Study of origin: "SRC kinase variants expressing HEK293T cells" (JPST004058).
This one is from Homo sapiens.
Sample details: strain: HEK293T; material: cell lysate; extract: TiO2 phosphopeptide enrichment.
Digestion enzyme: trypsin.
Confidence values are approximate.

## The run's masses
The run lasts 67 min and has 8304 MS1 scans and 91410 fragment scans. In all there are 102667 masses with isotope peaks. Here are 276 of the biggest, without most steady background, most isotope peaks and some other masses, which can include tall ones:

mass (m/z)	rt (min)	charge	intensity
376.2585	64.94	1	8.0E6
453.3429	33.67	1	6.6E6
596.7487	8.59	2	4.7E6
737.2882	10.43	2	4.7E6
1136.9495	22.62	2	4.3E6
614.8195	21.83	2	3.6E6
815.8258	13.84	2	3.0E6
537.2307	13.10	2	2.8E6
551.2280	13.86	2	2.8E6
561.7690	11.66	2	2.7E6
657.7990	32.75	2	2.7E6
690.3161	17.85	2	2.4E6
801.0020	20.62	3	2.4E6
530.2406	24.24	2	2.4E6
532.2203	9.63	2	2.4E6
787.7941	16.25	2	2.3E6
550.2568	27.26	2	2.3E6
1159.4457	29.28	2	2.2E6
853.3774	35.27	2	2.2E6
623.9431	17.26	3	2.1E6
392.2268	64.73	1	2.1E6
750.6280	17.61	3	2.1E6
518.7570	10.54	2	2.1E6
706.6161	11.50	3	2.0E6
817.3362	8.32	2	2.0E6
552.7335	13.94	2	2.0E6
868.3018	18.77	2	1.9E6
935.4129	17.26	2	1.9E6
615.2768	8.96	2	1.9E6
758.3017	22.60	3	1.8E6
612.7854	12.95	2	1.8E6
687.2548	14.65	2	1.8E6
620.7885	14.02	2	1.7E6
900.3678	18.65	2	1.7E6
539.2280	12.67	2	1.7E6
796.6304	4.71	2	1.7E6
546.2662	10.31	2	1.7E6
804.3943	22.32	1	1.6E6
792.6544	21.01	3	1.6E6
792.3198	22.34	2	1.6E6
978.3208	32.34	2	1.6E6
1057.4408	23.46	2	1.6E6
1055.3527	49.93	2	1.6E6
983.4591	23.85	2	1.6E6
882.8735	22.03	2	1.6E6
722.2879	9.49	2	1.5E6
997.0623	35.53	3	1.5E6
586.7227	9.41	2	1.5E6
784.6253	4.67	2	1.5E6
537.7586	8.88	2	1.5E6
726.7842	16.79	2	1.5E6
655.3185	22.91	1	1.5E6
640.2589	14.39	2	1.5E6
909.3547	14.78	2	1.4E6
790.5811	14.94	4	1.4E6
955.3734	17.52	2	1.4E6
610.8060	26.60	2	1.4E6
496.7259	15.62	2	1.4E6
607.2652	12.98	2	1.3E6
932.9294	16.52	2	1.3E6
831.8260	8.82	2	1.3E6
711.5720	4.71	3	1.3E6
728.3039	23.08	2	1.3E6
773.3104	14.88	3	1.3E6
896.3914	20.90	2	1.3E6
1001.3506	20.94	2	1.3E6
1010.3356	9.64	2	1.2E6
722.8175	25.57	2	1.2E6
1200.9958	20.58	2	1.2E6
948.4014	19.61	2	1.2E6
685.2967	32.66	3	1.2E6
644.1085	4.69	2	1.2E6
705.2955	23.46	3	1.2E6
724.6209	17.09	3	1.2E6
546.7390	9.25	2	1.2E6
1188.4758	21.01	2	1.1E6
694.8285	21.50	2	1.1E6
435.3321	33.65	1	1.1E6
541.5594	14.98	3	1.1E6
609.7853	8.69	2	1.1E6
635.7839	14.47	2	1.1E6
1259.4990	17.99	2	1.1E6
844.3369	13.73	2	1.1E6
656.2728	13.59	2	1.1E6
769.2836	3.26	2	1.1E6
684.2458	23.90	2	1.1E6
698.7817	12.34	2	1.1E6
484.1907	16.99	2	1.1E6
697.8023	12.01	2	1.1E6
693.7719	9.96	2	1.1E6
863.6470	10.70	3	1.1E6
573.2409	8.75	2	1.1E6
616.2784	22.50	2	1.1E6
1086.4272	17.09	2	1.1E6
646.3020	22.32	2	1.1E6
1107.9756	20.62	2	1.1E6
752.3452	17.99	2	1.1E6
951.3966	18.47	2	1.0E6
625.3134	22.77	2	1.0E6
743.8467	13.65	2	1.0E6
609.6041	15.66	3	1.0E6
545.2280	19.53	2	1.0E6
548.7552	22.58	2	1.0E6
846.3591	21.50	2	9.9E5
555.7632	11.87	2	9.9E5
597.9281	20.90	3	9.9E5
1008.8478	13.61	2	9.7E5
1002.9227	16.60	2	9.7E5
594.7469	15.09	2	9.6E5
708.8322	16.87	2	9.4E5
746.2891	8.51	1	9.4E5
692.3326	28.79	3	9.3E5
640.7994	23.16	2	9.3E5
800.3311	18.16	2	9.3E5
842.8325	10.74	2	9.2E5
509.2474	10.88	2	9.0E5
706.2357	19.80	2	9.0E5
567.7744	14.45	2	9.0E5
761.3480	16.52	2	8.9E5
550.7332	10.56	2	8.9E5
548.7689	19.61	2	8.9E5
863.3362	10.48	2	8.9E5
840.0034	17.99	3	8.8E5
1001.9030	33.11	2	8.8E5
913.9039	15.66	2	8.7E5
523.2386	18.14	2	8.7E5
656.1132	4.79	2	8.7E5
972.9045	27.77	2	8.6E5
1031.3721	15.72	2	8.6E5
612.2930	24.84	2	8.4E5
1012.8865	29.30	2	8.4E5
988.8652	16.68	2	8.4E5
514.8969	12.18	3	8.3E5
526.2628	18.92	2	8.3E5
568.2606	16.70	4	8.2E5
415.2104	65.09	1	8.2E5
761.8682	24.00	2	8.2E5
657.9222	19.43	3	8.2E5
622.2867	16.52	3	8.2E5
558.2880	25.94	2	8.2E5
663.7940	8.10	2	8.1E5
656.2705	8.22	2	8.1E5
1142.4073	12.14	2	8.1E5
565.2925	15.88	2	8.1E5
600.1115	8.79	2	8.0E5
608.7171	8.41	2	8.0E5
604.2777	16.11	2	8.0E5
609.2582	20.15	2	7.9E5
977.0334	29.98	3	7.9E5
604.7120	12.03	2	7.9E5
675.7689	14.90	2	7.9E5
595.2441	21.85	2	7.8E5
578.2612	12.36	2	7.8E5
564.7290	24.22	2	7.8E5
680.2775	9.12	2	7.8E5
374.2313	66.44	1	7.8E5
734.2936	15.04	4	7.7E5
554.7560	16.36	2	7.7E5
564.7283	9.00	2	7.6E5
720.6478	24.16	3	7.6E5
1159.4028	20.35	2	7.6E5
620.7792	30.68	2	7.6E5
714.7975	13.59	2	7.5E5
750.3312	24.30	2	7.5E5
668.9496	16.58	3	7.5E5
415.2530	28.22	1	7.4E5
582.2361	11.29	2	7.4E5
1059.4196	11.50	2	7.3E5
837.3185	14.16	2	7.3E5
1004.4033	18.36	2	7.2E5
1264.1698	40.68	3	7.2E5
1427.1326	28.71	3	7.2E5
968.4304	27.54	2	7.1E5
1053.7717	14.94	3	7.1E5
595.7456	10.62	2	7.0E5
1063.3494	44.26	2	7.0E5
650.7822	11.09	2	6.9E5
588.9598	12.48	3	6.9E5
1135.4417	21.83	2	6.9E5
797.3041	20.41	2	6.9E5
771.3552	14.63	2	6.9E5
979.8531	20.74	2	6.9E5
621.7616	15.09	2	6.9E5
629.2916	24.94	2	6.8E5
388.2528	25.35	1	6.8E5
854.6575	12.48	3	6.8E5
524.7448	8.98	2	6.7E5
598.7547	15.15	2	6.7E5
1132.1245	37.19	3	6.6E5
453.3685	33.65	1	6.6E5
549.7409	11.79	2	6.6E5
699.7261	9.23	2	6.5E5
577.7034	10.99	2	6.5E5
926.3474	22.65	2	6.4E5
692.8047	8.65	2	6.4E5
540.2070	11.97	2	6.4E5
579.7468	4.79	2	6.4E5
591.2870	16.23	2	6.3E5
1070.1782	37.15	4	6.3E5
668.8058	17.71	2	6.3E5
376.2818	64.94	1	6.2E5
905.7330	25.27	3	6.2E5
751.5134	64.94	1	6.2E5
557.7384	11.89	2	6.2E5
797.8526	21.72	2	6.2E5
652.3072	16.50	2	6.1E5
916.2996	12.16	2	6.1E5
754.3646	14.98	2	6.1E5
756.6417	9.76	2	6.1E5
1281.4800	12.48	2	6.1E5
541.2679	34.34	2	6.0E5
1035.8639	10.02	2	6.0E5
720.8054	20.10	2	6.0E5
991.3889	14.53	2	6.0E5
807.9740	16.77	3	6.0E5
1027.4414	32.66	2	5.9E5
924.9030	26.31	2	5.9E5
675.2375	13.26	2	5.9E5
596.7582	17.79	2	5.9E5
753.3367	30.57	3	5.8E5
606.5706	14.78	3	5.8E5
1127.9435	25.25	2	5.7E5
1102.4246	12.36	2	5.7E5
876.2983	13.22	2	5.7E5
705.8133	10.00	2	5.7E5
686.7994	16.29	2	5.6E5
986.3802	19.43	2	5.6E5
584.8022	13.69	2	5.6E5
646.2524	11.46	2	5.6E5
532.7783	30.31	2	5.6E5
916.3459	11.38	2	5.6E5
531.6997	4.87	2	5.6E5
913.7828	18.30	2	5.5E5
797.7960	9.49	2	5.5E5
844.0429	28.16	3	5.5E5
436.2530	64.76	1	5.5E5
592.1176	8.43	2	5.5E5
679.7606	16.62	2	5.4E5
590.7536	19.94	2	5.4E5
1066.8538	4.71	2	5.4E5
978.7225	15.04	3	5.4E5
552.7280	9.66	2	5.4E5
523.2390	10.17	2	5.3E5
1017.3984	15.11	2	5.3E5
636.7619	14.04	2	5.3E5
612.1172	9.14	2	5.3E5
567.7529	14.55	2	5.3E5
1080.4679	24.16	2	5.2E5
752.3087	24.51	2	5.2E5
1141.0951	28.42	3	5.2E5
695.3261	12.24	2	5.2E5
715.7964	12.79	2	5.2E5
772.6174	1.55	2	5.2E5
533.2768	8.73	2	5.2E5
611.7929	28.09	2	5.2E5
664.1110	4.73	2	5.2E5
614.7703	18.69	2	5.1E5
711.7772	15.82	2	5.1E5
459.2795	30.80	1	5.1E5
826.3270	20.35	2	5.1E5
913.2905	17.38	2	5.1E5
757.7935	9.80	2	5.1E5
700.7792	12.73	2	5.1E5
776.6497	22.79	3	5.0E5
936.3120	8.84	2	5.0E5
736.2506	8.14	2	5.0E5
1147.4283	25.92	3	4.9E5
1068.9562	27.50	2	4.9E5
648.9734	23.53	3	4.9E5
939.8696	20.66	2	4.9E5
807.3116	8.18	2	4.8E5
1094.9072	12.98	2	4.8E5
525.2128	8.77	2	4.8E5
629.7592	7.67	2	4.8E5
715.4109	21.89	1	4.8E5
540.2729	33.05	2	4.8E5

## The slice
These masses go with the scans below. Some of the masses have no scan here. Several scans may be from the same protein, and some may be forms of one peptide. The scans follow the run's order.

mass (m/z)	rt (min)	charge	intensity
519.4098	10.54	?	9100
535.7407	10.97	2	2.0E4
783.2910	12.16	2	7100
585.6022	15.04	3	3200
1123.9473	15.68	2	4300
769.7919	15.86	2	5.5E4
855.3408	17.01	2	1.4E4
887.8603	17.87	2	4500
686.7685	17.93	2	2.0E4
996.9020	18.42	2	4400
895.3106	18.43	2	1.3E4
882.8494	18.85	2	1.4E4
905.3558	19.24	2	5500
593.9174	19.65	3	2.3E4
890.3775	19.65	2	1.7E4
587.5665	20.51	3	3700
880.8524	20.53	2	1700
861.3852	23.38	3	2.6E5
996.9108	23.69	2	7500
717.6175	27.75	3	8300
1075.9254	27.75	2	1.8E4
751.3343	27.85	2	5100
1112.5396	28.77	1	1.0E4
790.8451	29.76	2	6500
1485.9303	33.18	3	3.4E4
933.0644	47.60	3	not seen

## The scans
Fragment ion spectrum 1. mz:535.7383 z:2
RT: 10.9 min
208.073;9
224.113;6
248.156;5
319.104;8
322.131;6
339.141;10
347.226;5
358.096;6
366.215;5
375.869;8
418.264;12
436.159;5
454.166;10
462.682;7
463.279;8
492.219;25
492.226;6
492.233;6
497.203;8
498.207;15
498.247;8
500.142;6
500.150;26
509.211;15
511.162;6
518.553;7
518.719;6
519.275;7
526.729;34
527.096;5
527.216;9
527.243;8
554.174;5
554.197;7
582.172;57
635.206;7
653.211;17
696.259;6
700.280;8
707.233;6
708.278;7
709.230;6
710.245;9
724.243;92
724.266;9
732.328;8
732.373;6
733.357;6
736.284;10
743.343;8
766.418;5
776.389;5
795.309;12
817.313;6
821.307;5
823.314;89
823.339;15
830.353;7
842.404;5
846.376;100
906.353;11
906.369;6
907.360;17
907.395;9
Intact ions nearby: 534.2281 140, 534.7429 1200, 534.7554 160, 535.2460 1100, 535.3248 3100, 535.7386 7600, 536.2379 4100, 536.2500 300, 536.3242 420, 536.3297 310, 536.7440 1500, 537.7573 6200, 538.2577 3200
Interpretation: SHNY[Phospho]AAVTK - very high, 99%
From: BRCA2-interacting transcriptional repressor EMSY (EMSY, Q7Z589)
Marked peaks:
  248.156 y2
  339.141 b3
  347.226 y3
  418.264 y4
  454.166 b8-NH3++
  462.682 b8++
  492.219 y8++
  500.150 int NY[Phospho]AA
  526.729 precursor-H2O++
  527.216 precursor-NH3++
  554.174 a4
  582.172 b4
  635.206 b5-H2O
  653.211 b5
  724.243 b6
  732.328 y6
  823.314 b7
  846.376 y7
  906.353 b8-H2O

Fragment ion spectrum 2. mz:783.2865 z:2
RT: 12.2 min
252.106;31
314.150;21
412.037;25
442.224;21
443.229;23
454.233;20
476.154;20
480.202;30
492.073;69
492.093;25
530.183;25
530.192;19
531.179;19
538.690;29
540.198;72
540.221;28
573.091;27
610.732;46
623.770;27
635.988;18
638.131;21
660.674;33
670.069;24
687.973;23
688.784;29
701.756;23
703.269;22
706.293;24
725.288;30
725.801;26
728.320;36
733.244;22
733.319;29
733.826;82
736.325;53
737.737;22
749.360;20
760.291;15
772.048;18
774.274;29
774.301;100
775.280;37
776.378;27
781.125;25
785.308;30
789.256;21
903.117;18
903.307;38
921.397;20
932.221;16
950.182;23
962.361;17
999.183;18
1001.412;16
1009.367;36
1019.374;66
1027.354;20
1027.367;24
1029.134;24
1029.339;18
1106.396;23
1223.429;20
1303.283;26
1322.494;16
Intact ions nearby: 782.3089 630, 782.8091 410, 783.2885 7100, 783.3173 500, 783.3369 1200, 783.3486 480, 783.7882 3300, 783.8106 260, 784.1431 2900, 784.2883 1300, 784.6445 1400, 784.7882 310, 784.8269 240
Interpretation: ESENSGDSGYPS[Phospho]EK - very high, 99%
From: Eukaryotic elongation factor 2 kinase (EEF2K, O00418)
Marked peaks:
  442.224 y4-H3PO4
  530.183 b5-NH3
  540.198 y4
  610.732 y11++
  703.269 y5
  749.360 y7-H3PO4
  760.291 y6
  774.274 precursor-H2O++
  789.256 b8-NH3
  921.397 y9-H3PO4
  962.361 y8
  1019.374 y9
  1106.396 y10

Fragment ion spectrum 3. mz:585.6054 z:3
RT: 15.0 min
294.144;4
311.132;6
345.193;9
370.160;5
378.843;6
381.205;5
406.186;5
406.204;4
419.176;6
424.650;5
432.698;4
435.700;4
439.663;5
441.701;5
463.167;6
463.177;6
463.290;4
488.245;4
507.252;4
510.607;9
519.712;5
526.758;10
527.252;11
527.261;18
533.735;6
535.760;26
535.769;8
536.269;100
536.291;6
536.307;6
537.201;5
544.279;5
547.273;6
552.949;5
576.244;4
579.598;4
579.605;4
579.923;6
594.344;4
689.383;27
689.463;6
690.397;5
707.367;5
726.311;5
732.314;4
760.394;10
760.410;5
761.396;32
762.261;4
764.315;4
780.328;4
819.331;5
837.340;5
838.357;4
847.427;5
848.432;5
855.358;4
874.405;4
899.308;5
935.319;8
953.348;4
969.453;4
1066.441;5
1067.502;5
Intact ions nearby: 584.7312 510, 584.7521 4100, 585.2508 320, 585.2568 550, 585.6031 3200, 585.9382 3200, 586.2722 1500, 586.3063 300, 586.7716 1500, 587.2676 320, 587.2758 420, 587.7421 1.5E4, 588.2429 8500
Interpretation: ENS[Phospho]RPDSSLPETSKK - low, 45% or ENSRPDS[Phospho]SLPETSKK - very low, 30% or ENSRPDSS[Phospho]LPETSKK - very low, 10%
From: DNA repair protein XRCC4 (XRCC4, Q13426)
Marked peaks under the best match:
  345.193 y6++
  424.650 b7-H2O++
  463.290 y4
  552.949 precursor-H3PO4+++
  579.598 precursor-H2O+++
  579.923 precursor-NH3+++
  689.383 y6
  707.367 y13-H3PO4++
  762.261 b6-NH3
  855.358 b8-H3PO4
  935.319 b8-H2O
  953.348 b8
  1066.441 b9

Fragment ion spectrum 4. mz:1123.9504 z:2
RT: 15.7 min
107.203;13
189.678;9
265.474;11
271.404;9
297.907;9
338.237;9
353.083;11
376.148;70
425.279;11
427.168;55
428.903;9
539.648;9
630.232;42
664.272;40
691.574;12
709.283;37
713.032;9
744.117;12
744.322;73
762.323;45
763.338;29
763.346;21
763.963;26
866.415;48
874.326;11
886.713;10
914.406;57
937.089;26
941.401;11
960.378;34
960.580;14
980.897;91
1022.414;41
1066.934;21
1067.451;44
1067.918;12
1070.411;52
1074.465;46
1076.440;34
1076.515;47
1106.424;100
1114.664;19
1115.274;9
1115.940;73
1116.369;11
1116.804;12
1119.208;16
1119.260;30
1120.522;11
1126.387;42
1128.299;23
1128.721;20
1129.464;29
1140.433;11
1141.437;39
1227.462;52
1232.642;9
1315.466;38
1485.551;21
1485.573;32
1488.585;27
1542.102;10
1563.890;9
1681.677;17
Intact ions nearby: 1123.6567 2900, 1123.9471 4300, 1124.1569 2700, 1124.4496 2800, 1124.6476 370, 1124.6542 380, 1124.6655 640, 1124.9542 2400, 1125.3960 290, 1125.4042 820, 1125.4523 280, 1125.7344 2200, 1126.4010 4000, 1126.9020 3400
Interpretation: EVM[Oxidation]ESAVGNSSGSGQNEES[Phospho]PR - low, 55%
From: F-box only protein 28 (FBXO28, Q9NVF7), if the peptide is right
Marked peaks:
  376.148 b3
  744.322 b7-H2O
  762.323 b7
  1129.464 y11-H3PO4
  1140.433 y10
  1227.462 y11
  1485.551 y14

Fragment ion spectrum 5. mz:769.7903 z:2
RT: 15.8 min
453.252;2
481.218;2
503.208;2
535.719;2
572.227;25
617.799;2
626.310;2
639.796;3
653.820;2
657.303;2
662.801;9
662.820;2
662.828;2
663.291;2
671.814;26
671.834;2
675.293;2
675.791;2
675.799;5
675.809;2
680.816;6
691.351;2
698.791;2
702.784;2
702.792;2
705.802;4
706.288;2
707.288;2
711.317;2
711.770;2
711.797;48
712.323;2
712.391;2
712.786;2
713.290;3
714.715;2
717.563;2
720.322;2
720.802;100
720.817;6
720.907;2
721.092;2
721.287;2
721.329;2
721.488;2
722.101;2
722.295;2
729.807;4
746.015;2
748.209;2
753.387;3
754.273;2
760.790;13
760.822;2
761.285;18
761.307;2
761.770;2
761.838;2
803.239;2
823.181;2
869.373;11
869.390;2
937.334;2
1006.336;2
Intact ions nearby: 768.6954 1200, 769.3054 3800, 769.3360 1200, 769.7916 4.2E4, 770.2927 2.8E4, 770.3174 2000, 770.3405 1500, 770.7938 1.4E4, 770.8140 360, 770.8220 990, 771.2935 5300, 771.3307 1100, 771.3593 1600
Interpretation: GREC[Carbamidomethyl]S[Phospho]PTS[Phospho]SLER - low, 50% or GREC[Carbamidomethyl]S[Phospho]PTSS[Phospho]LER - very low, 25% or GREC[Carbamidomethyl]S[Phospho]PT[Phospho]SSLER - very low, 15%
From: PHD and RING finger domain-containing protein 1 (PHRF1, Q9P1Y6)
Marked peaks under the best match:
  503.208 b4
  572.227 b5-H3PO4
  720.802 precursor-H3PO4++
  760.790 precursor-H2O++
  761.285 precursor-NH3++
  869.373 y7
  937.334 b8-H3PO4

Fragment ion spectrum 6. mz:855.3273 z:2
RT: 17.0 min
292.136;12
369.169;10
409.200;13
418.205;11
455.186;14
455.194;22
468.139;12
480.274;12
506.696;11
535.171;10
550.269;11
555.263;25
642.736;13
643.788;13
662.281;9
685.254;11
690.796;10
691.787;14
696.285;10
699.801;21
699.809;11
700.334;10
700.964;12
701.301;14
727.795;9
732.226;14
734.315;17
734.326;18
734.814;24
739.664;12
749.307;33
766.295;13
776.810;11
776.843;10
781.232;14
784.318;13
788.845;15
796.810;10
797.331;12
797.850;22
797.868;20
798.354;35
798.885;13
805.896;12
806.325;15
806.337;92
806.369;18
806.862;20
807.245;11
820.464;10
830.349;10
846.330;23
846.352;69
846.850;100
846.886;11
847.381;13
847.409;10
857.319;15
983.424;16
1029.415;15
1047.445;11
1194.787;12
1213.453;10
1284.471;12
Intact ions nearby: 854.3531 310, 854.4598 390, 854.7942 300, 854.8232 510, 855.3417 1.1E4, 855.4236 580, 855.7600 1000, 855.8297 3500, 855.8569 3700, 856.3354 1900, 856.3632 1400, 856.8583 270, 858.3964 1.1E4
Interpretation: SGS[Phospho]PGSSSYEHYESR - very low, 35% or SGSPGSSS[Phospho]YEHYESR - very low, 20% or SGSPGS[Phospho]SSYEHYESR - very low, 15% or S[Phospho]GSPGSSSYEHYESR - very low, 10%
From: PHD and RING finger domain-containing protein 1 (PHRF1, Q9P1Y6), if the peptide is right
Marked peaks under the best match:
  455.186 b6-H3PO4
  690.796 y12-H2O++
  699.801 y12++
  734.315 y13-H3PO4++
  734.814 y13-H3PO4++ M+1
  806.337 precursor-H3PO4++
  846.330 precursor-H2O++
  983.424 y7

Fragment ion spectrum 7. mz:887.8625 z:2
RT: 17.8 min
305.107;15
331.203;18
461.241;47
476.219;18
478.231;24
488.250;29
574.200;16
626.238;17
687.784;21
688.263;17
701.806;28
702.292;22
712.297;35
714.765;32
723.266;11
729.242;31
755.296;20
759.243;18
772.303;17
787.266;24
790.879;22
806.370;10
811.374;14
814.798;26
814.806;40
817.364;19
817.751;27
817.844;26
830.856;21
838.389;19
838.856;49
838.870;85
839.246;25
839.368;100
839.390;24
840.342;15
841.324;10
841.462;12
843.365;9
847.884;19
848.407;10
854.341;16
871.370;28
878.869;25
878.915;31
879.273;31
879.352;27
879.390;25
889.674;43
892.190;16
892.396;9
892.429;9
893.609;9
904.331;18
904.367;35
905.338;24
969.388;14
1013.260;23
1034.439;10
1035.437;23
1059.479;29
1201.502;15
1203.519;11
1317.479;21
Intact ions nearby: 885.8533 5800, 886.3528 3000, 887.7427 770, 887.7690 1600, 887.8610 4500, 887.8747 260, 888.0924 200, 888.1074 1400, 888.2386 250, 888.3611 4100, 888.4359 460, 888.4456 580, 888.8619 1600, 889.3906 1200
Interpretation: YRSS[Phospho]PTVYNS[Phospho]PTDK - low, 50% or YRSS[Phospho]PTVYNSPT[Phospho]DK - very low, 10% or Y[Phospho]RSSPTVYNS[Phospho]PTDK - very low, 10% or YRS[Phospho]SPTVYNS[Phospho]PTDK - very low, 10%
From: Transmembrane protein 209 (TMEM209, Q96SK2)
Marked peaks under the best match:
  461.241 int PTVY
  476.219 b4-H3PO4
  478.231 int TVYN
  574.200 b4
  723.266 y6-H2O
  772.303 b6
  806.370 y7-H3PO4
  814.806 b13++
  838.870 precursor-H3PO4++
  839.368 precursor-H3PO4++ M+1
  854.341 b7-NH3
  871.370 b7
  879.352 precursor-NH3++
  904.331 y7
  1034.439 b8
  1201.502 y10

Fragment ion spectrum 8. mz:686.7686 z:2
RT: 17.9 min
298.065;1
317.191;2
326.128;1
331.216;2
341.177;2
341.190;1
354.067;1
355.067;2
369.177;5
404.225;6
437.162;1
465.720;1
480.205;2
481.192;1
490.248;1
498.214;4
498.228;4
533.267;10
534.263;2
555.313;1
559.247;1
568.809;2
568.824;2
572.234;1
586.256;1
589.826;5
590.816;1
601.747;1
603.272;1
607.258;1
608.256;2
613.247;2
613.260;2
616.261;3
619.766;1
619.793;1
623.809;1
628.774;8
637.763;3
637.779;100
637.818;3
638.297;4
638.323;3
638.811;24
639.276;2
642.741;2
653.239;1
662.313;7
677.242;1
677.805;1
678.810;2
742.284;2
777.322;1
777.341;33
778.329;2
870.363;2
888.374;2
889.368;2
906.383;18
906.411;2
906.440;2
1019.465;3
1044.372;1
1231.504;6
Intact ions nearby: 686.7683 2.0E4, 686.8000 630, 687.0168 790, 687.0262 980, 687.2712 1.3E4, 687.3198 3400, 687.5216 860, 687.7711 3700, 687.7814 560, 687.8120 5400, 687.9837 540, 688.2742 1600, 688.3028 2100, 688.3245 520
Interpretation: AS[Phospho]DLEDEESAAR - very high, 99%
From: Zinc finger CCCH domain-containing protein 18 (ZC3H18, Q86VM9)
Marked peaks:
  317.191 y3
  354.067 b3
  369.177 b4-H3PO4
  404.225 y4
  498.214 b5-H3PO4
  533.267 y5
  613.247 b6-H3PO4
  637.779 precursor-H3PO4++
  642.741 y11-NH3++
  662.313 y6
  742.284 b7-H3PO4
  777.341 y7
  888.374 y8-H2O
  889.368 y8-NH3
  906.383 y8
  1019.465 y9

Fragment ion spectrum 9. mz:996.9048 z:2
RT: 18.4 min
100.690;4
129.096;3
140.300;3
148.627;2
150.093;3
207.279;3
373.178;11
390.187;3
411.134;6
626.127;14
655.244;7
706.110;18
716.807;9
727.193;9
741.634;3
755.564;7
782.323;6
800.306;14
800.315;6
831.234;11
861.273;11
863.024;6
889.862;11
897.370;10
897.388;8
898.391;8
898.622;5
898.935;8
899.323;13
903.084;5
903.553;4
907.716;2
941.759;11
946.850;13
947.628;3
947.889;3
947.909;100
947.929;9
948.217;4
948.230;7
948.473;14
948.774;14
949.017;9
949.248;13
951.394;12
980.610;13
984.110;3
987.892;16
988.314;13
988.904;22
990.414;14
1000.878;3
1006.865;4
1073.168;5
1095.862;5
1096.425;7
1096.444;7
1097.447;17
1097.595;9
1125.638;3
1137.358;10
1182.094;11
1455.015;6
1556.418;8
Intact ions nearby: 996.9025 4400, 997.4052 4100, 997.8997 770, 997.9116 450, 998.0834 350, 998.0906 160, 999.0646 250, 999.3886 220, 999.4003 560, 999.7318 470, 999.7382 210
Interpretation: RSELS[Phospho]QDAEPAGSQET[Phospho]K - low, 60% or RSELS[Phospho]QDAEPAGS[Phospho]QETK - very low, 20% or RS[Phospho]ELSQDAEPAGSQET[Phospho]K - very low, 5%
From: U3 small nucleolar RNA-associated protein 14 homolog A (UTP14A, Q9BVJ6)
Marked peaks under the best match:
  373.178 b3
  800.315 y7
  897.370 y8
  947.909 precursor-H3PO4++
  987.892 precursor-H2O++
  1096.425 b9
  1097.447 y10

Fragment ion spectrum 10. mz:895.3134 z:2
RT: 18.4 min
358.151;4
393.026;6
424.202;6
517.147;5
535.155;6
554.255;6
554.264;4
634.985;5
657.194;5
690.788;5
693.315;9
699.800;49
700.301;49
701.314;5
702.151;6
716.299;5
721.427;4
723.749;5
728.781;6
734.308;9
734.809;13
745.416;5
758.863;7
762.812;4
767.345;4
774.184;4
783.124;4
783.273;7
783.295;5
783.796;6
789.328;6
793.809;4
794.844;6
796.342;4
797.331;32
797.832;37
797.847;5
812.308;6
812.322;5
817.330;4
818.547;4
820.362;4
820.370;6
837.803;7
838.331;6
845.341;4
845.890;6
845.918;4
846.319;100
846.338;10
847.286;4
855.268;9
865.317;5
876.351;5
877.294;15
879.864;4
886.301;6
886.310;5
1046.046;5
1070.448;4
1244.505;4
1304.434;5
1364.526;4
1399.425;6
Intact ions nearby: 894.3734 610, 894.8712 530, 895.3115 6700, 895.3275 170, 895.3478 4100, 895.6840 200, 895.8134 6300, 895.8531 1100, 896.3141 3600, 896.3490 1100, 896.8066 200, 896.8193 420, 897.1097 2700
Interpretation: S[Phospho]GS[Phospho]PGSSSYEHYESR - high, 95%
From: PHD and RING finger domain-containing protein 1 (PHRF1, Q9P1Y6)
Marked peaks:
  535.155 b6-H3PO4
  554.255 y4
  690.788 y12-H2O++
  699.800 y12++
  700.301 y12++ M+1
  702.151 b7-H2O
  734.308 y13-H3PO4++
  734.809 y13-H3PO4++ M+1
  762.812 y14-H3PO4++
  783.295 y13++
  783.796 y13++ M+1
  820.362 y6
  846.319 precursor-H3PO4++
  886.301 precursor-H2O++
  1070.448 y8
  1244.505 y10
  1399.425 b12

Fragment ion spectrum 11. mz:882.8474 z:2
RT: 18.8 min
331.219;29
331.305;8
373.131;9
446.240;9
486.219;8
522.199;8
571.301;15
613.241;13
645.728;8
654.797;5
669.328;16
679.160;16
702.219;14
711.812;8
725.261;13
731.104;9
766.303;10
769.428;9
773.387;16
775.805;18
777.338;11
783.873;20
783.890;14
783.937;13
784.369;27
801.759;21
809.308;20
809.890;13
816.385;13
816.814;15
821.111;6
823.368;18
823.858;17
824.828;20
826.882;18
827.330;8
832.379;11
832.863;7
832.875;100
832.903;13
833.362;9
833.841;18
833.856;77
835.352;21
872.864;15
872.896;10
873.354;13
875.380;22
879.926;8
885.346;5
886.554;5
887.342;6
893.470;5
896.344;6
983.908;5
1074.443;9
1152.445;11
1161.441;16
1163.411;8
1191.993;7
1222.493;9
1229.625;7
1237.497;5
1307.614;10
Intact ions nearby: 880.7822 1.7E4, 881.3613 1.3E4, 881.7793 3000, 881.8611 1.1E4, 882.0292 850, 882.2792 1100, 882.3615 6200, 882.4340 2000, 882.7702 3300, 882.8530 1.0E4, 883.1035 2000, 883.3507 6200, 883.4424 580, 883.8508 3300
Interpretation: TLTDEVNS[Phospho]PDS[Phospho]DRR - low, 55% or T[Phospho]LTDEVNSPDS[Phospho]DRR - very low, 20% or TLT[Phospho]DEVNSPDS[Phospho]DRR - very low, 10%
From: SWI/SNF complex subunit SMARCC2 (SMARCC2, Q8TAQ2)
Marked peaks under the best match:
  331.219 y2
  446.240 y3
  613.241 y4
  725.261 y11++
  833.856 precursor-H3PO4++
  1152.445 b10

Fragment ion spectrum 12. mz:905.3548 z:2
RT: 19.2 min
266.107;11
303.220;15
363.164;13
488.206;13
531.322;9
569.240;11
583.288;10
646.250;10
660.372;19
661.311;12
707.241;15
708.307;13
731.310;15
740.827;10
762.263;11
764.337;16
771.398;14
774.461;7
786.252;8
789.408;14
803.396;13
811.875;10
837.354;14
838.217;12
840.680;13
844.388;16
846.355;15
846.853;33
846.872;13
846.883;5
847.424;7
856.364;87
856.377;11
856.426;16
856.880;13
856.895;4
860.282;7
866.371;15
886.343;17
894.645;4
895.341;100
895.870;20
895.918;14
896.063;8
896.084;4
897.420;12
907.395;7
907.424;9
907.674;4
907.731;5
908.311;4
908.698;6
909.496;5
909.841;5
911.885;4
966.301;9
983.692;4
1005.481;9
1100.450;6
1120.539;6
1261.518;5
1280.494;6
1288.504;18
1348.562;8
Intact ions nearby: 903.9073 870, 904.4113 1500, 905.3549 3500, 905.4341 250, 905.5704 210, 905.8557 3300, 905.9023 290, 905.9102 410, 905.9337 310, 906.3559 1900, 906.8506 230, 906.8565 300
Interpretation: [Gln->pyro-Glu]-QGPPC[Carbamidomethyl]S[Phospho]DSEEEVERK - very high, 98%
From: Ribosomal RNA-processing protein 8 (RRP8, O43159)
Marked peaks:
  363.164 b4
  531.322 y4
  660.372 y5
  707.241 b7-H3PO4
  771.398 y6-H2O
  789.408 y6
  856.364 precursor-H3PO4++
  1005.481 y8

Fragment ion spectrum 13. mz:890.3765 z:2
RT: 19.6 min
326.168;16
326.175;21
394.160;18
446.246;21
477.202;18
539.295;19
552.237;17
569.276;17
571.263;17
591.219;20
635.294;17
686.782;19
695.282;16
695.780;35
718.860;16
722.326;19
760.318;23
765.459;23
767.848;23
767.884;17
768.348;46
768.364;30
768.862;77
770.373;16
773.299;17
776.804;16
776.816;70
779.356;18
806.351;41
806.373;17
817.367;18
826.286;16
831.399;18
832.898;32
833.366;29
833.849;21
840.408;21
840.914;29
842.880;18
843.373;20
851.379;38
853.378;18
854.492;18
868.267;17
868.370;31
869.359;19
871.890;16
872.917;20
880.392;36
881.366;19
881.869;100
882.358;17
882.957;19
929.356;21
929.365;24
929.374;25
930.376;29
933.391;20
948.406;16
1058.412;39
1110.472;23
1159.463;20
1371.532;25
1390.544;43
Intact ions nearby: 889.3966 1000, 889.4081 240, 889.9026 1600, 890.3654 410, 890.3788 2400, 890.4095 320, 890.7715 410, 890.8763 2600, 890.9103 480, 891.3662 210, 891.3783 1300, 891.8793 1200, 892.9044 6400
Interpretation: VQYTETEPY[Phospho]HNYR - moderate, 80% or VQYTETEPYHNY[Phospho]R - very low, 10%
From: Zinc finger CCCH domain-containing protein 18 (ZC3H18, Q86VM9)
Marked peaks under the best match:
  394.160 int YTE
  695.282 y10++
  722.326 b6
  776.804 y11++
  833.366 b7-H2O
  851.379 b7
  881.366 precursor-H2O++
  881.869 precursor-NH3++
  929.365 y6
  930.376 y6 M+1
  1058.412 y7
  1159.463 y8
  1371.532 y10-H2O

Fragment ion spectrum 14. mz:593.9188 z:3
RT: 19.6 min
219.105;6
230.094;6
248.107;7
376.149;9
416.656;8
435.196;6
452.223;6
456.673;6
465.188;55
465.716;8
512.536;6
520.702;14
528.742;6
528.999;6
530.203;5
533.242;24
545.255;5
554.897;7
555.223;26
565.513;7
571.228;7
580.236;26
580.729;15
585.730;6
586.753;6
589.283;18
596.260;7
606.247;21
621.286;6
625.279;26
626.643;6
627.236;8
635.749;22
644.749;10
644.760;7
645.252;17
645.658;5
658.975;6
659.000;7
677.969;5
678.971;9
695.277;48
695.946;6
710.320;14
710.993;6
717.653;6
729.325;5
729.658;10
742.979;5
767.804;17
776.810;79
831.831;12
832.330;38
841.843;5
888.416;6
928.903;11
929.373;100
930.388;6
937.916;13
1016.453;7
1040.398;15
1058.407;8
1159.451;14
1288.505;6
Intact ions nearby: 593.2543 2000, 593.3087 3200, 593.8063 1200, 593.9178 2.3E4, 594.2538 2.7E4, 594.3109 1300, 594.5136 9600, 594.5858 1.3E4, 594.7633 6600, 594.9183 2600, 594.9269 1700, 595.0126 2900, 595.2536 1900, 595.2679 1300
Interpretation: VQYTETEPY[Phospho]HNYR - very high, 99%
From: Zinc finger CCCH domain-containing protein 18 (ZC3H18, Q86VM9)
Marked peaks:
  416.656 y5++
  435.196 y3-NH3
  452.223 y3
  456.673 y6-NH3++
  465.188 y6++
  520.702 y7-H2O++
  571.228 y8-H2O++
  580.236 y8++
  589.283 y4
  621.286 b5
  635.749 y9-H2O++
  644.749 y9++
  695.277 y10++
  767.804 y11-H2O++
  776.810 y11++
  831.831 y12-H2O++
  832.330 y5
  929.373 y6
  1040.398 y7-H2O
  1058.407 y7
  1159.451 y8
  1288.505 y9

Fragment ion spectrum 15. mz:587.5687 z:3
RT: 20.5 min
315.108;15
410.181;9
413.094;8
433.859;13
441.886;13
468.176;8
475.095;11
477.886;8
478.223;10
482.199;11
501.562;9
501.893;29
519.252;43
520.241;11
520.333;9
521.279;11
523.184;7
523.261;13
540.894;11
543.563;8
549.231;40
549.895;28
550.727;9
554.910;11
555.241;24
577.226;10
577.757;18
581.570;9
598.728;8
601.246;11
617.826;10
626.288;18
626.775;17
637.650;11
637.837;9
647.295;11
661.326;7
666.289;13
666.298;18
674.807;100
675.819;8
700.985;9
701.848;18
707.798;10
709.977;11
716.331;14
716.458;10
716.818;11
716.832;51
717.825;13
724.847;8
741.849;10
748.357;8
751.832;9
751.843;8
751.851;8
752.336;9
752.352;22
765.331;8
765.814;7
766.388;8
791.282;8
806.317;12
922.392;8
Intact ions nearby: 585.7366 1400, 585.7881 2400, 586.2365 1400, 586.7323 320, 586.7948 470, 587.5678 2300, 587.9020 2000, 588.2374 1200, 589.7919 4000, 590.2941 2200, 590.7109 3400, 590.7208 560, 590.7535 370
Interpretation: C[Carbamidomethyl]AT[Phospho]PPRGDFC[Carbamidomethyl]GGTER - very high, 99%
From: Protein Mis18-beta (OIP5, O43482)
Marked peaks:
  315.108 b3-H3PO4
  413.094 b3
  468.176 b8++
  519.252 y5
  523.261 int PPRGD
  554.910 precursor-H3PO4+++
  577.757 y10++
  581.570 precursor-H2O+++
  601.246 b11-H3PO4++
  626.288 y11++
  666.289 y12-NH3++
  674.807 y12++
  716.331 y13-H3PO4++
  751.843 y14-H3PO4++

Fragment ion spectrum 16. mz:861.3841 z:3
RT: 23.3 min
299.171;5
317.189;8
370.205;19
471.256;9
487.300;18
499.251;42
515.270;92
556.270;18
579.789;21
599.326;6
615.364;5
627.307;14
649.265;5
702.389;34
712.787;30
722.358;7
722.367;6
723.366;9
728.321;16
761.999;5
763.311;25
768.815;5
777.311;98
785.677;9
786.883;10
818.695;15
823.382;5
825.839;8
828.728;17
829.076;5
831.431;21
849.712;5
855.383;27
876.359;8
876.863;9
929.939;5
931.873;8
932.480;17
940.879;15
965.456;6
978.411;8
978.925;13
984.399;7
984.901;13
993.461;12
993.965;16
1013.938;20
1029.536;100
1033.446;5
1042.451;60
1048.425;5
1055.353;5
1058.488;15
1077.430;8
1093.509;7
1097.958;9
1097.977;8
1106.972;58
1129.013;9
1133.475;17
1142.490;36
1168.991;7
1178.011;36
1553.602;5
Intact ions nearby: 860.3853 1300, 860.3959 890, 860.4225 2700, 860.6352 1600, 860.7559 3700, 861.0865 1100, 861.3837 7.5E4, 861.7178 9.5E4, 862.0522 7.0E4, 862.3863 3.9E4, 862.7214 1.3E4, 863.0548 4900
Interpretation: GAVAAEGAS[Phospho]DTEREEPTESQGLAAR - moderate, 70% or GAVAAEGASDT[Phospho]EREEPTESQGLAAR - very low, 30%
From: PHD and RING finger domain-containing protein 1 (PHRF1, Q9P1Y6)
Marked peaks under the best match:
  299.171 b4
  317.189 y3
  370.205 b5
  471.256 a6
  487.300 y5
  499.251 b6
  515.270 y10++
  556.270 b7
  579.789 y11++
  615.364 y6
  627.307 b8
  702.389 y7
  712.787 b14++
  722.367 y13++
  728.321 b15-H3PO4++
  777.311 b15++
  785.677 y22+++
  786.883 y14++
  818.695 y23+++
  825.839 b16++
  828.728 precursor-H3PO4+++
  831.431 y8
  855.383 precursor-H2O+++
  876.359 b17++
  876.863 b17++ M+1
  931.873 b18-H2O++
  932.480 y9
  940.879 b18++
  978.411 y17++
  984.399 b19++
  984.901 b19++ M+1
  993.461 y19-H3PO4++
  993.965 y19-H3PO4++ M+1
  1013.938 y18++
  1029.536 y10
  1033.446 y19-H2O++
  1042.451 y19++
  1048.425 b20++
  1093.509 y21-H3PO4++
  1097.958 y20-H2O++
  1106.972 y20++
  1129.013 y22-H3PO4++
  1133.475 b22++
  1142.490 y21++
  1168.991 b23++
  1178.011 y22++
  1553.602 b15

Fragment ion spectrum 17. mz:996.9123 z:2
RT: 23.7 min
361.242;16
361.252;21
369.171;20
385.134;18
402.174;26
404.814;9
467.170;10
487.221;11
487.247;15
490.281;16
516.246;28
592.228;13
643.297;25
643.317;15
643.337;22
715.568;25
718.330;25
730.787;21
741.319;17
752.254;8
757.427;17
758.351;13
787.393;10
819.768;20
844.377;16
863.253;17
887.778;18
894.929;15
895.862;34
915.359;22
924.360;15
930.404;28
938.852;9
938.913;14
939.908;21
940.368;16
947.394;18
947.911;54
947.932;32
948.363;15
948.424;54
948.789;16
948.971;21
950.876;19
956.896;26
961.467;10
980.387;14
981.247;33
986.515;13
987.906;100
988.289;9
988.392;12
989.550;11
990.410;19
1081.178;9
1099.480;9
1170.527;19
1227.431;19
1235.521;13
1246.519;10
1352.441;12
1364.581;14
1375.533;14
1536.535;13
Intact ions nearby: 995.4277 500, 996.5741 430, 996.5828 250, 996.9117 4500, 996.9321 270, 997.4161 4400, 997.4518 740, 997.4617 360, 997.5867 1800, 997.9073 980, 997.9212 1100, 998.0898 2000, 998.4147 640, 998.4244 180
Interpretation: NATDLQNSSM[Oxidation]S[Phospho]EEELTK - moderate, 70% or NATDLQNSS[Phospho]M[Oxidation]SEEELTK - very low, 10% or NATDLQNS[Phospho]SM[Oxidation]SEEELTK - very low, 10%
From: Peroxisomal biogenesis factor 19 (PEX19, P40855)
Marked peaks under the best match:
  361.242 y3
  385.134 b4-NH3
  490.281 y4
  643.297 b6
  844.377 b8
  915.359 y7
  947.911 precursor-H3PO4++
  988.392 precursor-NH3++
  1227.431 b11-H2O

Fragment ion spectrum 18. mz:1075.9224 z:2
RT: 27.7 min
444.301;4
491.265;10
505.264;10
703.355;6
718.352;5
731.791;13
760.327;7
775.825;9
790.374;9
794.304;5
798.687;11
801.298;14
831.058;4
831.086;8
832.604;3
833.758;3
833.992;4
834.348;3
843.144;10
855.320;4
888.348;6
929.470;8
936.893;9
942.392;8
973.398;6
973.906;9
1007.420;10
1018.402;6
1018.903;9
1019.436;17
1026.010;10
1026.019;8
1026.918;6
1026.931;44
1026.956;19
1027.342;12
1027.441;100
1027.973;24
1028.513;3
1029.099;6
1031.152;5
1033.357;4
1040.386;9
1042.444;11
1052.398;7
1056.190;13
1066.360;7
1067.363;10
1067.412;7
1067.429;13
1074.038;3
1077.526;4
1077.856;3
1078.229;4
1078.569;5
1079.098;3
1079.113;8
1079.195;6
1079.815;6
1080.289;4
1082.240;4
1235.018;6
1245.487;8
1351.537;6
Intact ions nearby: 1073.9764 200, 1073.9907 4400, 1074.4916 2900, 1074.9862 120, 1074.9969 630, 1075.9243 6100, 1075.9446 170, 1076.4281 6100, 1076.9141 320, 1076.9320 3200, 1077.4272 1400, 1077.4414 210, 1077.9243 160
Interpretation: DYLLSES[Phospho]EDEGDNDGERK - low, 45% or DYLLS[Phospho]ESEDEGDNDGERK - low, 40% or DY[Phospho]LLSESEDEGDNDGERK - very low, 5%
From: U3 small nucleolar RNA-associated protein 14 homolog A (UTP14A, Q9BVJ6)
Marked peaks under the best match:
  505.264 b4
  718.352 y6
  790.374 b7-H3PO4
  888.348 b7
  936.893 y16++
  1018.402 y17++
  1018.903 y17++ M+1
  1019.436 y9
  1026.931 precursor-H3PO4++
  1027.441 precursor-H3PO4++ M+1
  1067.412 precursor-NH3++
  1245.487 y11-H2O

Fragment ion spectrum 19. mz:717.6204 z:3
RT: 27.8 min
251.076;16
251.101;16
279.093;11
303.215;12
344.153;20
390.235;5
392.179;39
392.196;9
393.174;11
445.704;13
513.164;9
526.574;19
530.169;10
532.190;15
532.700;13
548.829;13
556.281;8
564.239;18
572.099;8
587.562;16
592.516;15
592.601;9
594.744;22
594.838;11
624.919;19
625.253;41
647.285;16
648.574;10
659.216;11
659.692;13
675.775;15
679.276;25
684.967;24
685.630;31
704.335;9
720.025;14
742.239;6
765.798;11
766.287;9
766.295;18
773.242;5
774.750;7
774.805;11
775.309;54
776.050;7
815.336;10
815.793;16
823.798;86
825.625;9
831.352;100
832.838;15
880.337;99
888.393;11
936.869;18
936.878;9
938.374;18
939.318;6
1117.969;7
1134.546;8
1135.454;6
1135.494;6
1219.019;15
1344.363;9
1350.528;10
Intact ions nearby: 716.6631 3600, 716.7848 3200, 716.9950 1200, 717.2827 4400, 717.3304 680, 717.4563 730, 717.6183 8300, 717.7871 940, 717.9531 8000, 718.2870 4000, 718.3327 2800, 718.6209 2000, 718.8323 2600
Interpretation: DYLLS[Phospho]ESEDEGDNDGERK - high, 85% or DYLLSES[Phospho]EDEGDNDGERK - very low, 5%
From: U3 small nucleolar RNA-associated protein 14 homolog A (UTP14A, Q9BVJ6)
Marked peaks under the best match:
  251.101 a2
  279.093 b2
  303.215 y2
  392.179 b3
  445.704 y8++
  624.919 y16+++
  625.253 y16+++ M+1
  675.775 y12++
  679.276 y17+++
  684.967 precursor-H3PO4+++
  774.805 y14-H3PO4++
  823.798 y14++
  831.352 y15-H3PO4++
  880.337 y15++
  936.878 y16++
  1350.528 y12

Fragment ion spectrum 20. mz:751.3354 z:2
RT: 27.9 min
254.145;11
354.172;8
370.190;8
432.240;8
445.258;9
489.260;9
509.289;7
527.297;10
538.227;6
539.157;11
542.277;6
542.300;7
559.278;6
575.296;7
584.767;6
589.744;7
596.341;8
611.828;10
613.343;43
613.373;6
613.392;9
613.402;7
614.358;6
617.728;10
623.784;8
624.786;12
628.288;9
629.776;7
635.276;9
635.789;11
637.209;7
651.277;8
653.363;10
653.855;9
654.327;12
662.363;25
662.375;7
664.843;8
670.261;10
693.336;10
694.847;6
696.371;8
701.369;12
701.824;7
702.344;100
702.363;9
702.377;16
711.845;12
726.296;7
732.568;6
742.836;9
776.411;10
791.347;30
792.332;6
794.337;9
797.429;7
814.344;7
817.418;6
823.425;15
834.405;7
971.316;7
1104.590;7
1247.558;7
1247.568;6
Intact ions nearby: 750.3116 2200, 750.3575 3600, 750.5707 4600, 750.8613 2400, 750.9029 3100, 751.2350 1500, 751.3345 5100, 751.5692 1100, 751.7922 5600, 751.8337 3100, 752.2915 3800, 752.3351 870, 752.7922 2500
Interpretation: SLSRT[Phospho]PS[Phospho]PPPFR - low, 50% or SLS[Phospho]RTPS[Phospho]PPPFR - very low, 30% or S[Phospho]LSRTPS[Phospho]PPPFR - very low, 5%
From: Arginine/serine-rich coiled-coil protein 2 (RSRC2, Q7L4I2)
Marked peaks under the best match:
  527.297 b5-H3PO4
  613.343 y5
  651.277 y10++
  702.344 precursor-H3PO4++
  791.347 b7-H3PO4

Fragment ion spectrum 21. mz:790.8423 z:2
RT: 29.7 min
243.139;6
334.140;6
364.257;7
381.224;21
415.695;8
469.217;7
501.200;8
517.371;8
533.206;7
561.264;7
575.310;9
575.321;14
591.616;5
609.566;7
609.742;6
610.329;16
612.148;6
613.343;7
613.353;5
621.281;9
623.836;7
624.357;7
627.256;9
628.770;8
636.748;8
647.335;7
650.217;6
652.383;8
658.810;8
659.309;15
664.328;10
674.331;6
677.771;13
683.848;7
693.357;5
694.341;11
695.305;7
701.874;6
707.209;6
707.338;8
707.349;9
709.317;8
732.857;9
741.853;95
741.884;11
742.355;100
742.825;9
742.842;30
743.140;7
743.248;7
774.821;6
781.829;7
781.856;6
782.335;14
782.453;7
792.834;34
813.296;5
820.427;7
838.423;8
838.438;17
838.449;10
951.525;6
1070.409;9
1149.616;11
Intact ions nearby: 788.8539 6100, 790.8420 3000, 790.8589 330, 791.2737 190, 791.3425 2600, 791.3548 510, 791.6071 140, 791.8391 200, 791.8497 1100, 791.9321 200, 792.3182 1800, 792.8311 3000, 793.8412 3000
Interpretation: S[Phospho]PS[Phospho]PTLGESLAPHK - very high, 99%
From: Pleckstrin homology-like domain family B member 1 (PHLDB1, Q86UU1)
Marked peaks:
  381.224 y3
  575.321 y11++
  612.148 b5-H2O
  652.383 y6
  658.810 y12++
  707.338 y13++
  741.853 precursor-H3PO4++
  742.355 precursor-H3PO4++ M+1
  743.248 b6
  781.829 precursor-H2O++
  782.335 precursor-NH3++
  820.427 y8-H2O
  838.438 y8
  951.525 y9
  1149.616 y11

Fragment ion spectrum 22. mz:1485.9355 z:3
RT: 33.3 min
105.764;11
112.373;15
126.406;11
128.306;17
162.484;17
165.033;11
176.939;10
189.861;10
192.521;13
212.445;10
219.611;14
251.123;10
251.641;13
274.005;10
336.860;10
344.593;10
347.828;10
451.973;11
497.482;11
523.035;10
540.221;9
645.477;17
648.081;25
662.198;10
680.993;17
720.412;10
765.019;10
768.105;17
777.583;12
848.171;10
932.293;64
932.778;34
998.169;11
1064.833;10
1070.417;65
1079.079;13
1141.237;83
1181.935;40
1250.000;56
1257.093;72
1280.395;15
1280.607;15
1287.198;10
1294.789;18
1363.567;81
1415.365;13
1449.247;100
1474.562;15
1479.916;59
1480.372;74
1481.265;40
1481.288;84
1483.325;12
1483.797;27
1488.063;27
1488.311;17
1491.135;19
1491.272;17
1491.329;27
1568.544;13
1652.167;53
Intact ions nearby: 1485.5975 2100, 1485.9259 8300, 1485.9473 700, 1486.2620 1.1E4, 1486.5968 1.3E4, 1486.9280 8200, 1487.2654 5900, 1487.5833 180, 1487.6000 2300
Interpretation: no peptide assigned

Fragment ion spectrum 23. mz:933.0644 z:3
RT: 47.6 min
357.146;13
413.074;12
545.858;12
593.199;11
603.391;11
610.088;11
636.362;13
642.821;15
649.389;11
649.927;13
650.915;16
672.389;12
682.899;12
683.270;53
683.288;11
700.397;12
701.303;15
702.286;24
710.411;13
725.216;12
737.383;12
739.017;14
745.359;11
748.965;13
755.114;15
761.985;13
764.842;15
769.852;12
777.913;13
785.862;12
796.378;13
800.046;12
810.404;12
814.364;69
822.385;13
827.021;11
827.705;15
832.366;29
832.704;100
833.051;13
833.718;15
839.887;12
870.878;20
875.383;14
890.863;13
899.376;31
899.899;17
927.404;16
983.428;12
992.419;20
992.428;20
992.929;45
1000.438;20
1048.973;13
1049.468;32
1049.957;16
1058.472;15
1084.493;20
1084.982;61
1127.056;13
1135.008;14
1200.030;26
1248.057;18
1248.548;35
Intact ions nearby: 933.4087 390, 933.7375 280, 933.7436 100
Interpretation: [Acetyl]-MEPETALWGPDLQGPEQS[Phospho]PNDAHR - high, 90%
From: Zinc finger protein 629 (ZNF629, Q9UEG4)
Marked peaks:
  683.270 b6-H2O
  764.842 y13++
  814.364 b7
  870.878 y15++
  875.383 y23+++
  890.863 y16-NH3++
  899.376 y16++
  927.404 precursor-NH3+++
  983.428 y17-H2O++
  992.419 y17++
  992.929 y17++ M+1
  1000.438 b8
  1048.973 y18++
  1084.493 y19++
  1135.008 y20++
  1248.057 y22++
  1248.548 y22++ M+1

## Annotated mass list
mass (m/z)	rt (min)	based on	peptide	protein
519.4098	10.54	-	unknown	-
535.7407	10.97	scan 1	SHNY[Phospho]AAVTK	EMSY
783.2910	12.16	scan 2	ESENSGDSGYPS[Phospho]EK	EEF2K
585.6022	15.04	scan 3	ENS[Phospho]RPDSSLPETSKK (site uncertain)	XRCC4
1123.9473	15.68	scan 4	EVM[Oxidation]ESAVGNSSGSGQNEES[Phospho]PR (uncertain)	FBXO28, if the peptide is right
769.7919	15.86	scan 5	GREC[Carbamidomethyl]S[Phospho]PTS[Phospho]SLER (site uncertain)	PHRF1
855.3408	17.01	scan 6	SGS[Phospho]PGSSSYEHYESR (only a guess)	PHRF1, if the peptide is right
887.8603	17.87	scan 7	YRSS[Phospho]PTVYNS[Phospho]PTDK (site uncertain)	TMEM209
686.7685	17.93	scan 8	AS[Phospho]DLEDEESAAR	ZC3H18
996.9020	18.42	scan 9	RSELS[Phospho]QDAEPAGSQET[Phospho]K (site uncertain)	UTP14A
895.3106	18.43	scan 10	S[Phospho]GS[Phospho]PGSSSYEHYESR	PHRF1
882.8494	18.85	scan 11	TLTDEVNS[Phospho]PDS[Phospho]DRR (site uncertain)	SMARCC2
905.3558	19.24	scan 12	[Gln->pyro-Glu]-QGPPC[Carbamidomethyl]S[Phospho]DSEEEVERK	RRP8
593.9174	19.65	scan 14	VQYTETEPY[Phospho]HNYR	ZC3H18
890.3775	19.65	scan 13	VQYTETEPY[Phospho]HNYR (site uncertain)	ZC3H18
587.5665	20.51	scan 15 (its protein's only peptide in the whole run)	C[Carbamidomethyl]AT[Phospho]PPRGDFC[Carbamidomethyl]GGTER	OIP5 (rests on one peptide)
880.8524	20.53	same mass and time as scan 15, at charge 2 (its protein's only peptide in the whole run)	C[Carbamidomethyl]AT[Phospho]PPRGDFC[Carbamidomethyl]GGTER	OIP5 (rests on one peptide)
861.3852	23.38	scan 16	GAVAAEGAS[Phospho]DTEREEPTESQGLAAR (site uncertain)	PHRF1
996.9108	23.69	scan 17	NATDLQNSSM[Oxidation]S[Phospho]EEELTK (site uncertain)	PEX19
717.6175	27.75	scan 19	DYLLS[Phospho]ESEDEGDNDGERK (site uncertain)	UTP14A
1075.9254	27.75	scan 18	DYLLSES[Phospho]EDEGDNDGERK (site uncertain)	UTP14A
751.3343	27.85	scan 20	SLSRT[Phospho]PS[Phospho]PPPFR (site uncertain)	RSRC2
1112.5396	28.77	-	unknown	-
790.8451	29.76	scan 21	S[Phospho]PS[Phospho]PTLGESLAPHK	PHLDB1
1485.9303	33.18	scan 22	unknown	-
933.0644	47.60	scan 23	[Acetyl]-MEPETALWGPDLQGPEQS[Phospho]PNDAHR	ZNF629

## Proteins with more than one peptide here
- Scans 5, 10 and 16: 3 peptides of PHD and RING finger domain-containing protein 1 (PHRF1, Q9P1Y6). These scans cover residues 907-931, 1093-1107 and 1120-1131 of its 1649 residues. Scan 6 may belong here too.
- Scans 8, 13 and 14: 2 peptides of Zinc finger CCCH domain-containing protein 18 (ZC3H18, Q86VM9). These scans cover residues 45-56 and 390-402 of its 953 residues.
- Scans 9, 18 and 19: 2 peptides of U3 small nucleolar RNA-associated protein 14 homolog A (UTP14A, Q9BVJ6). These scans cover residues 25-42 and 433-449 of its 771 residues.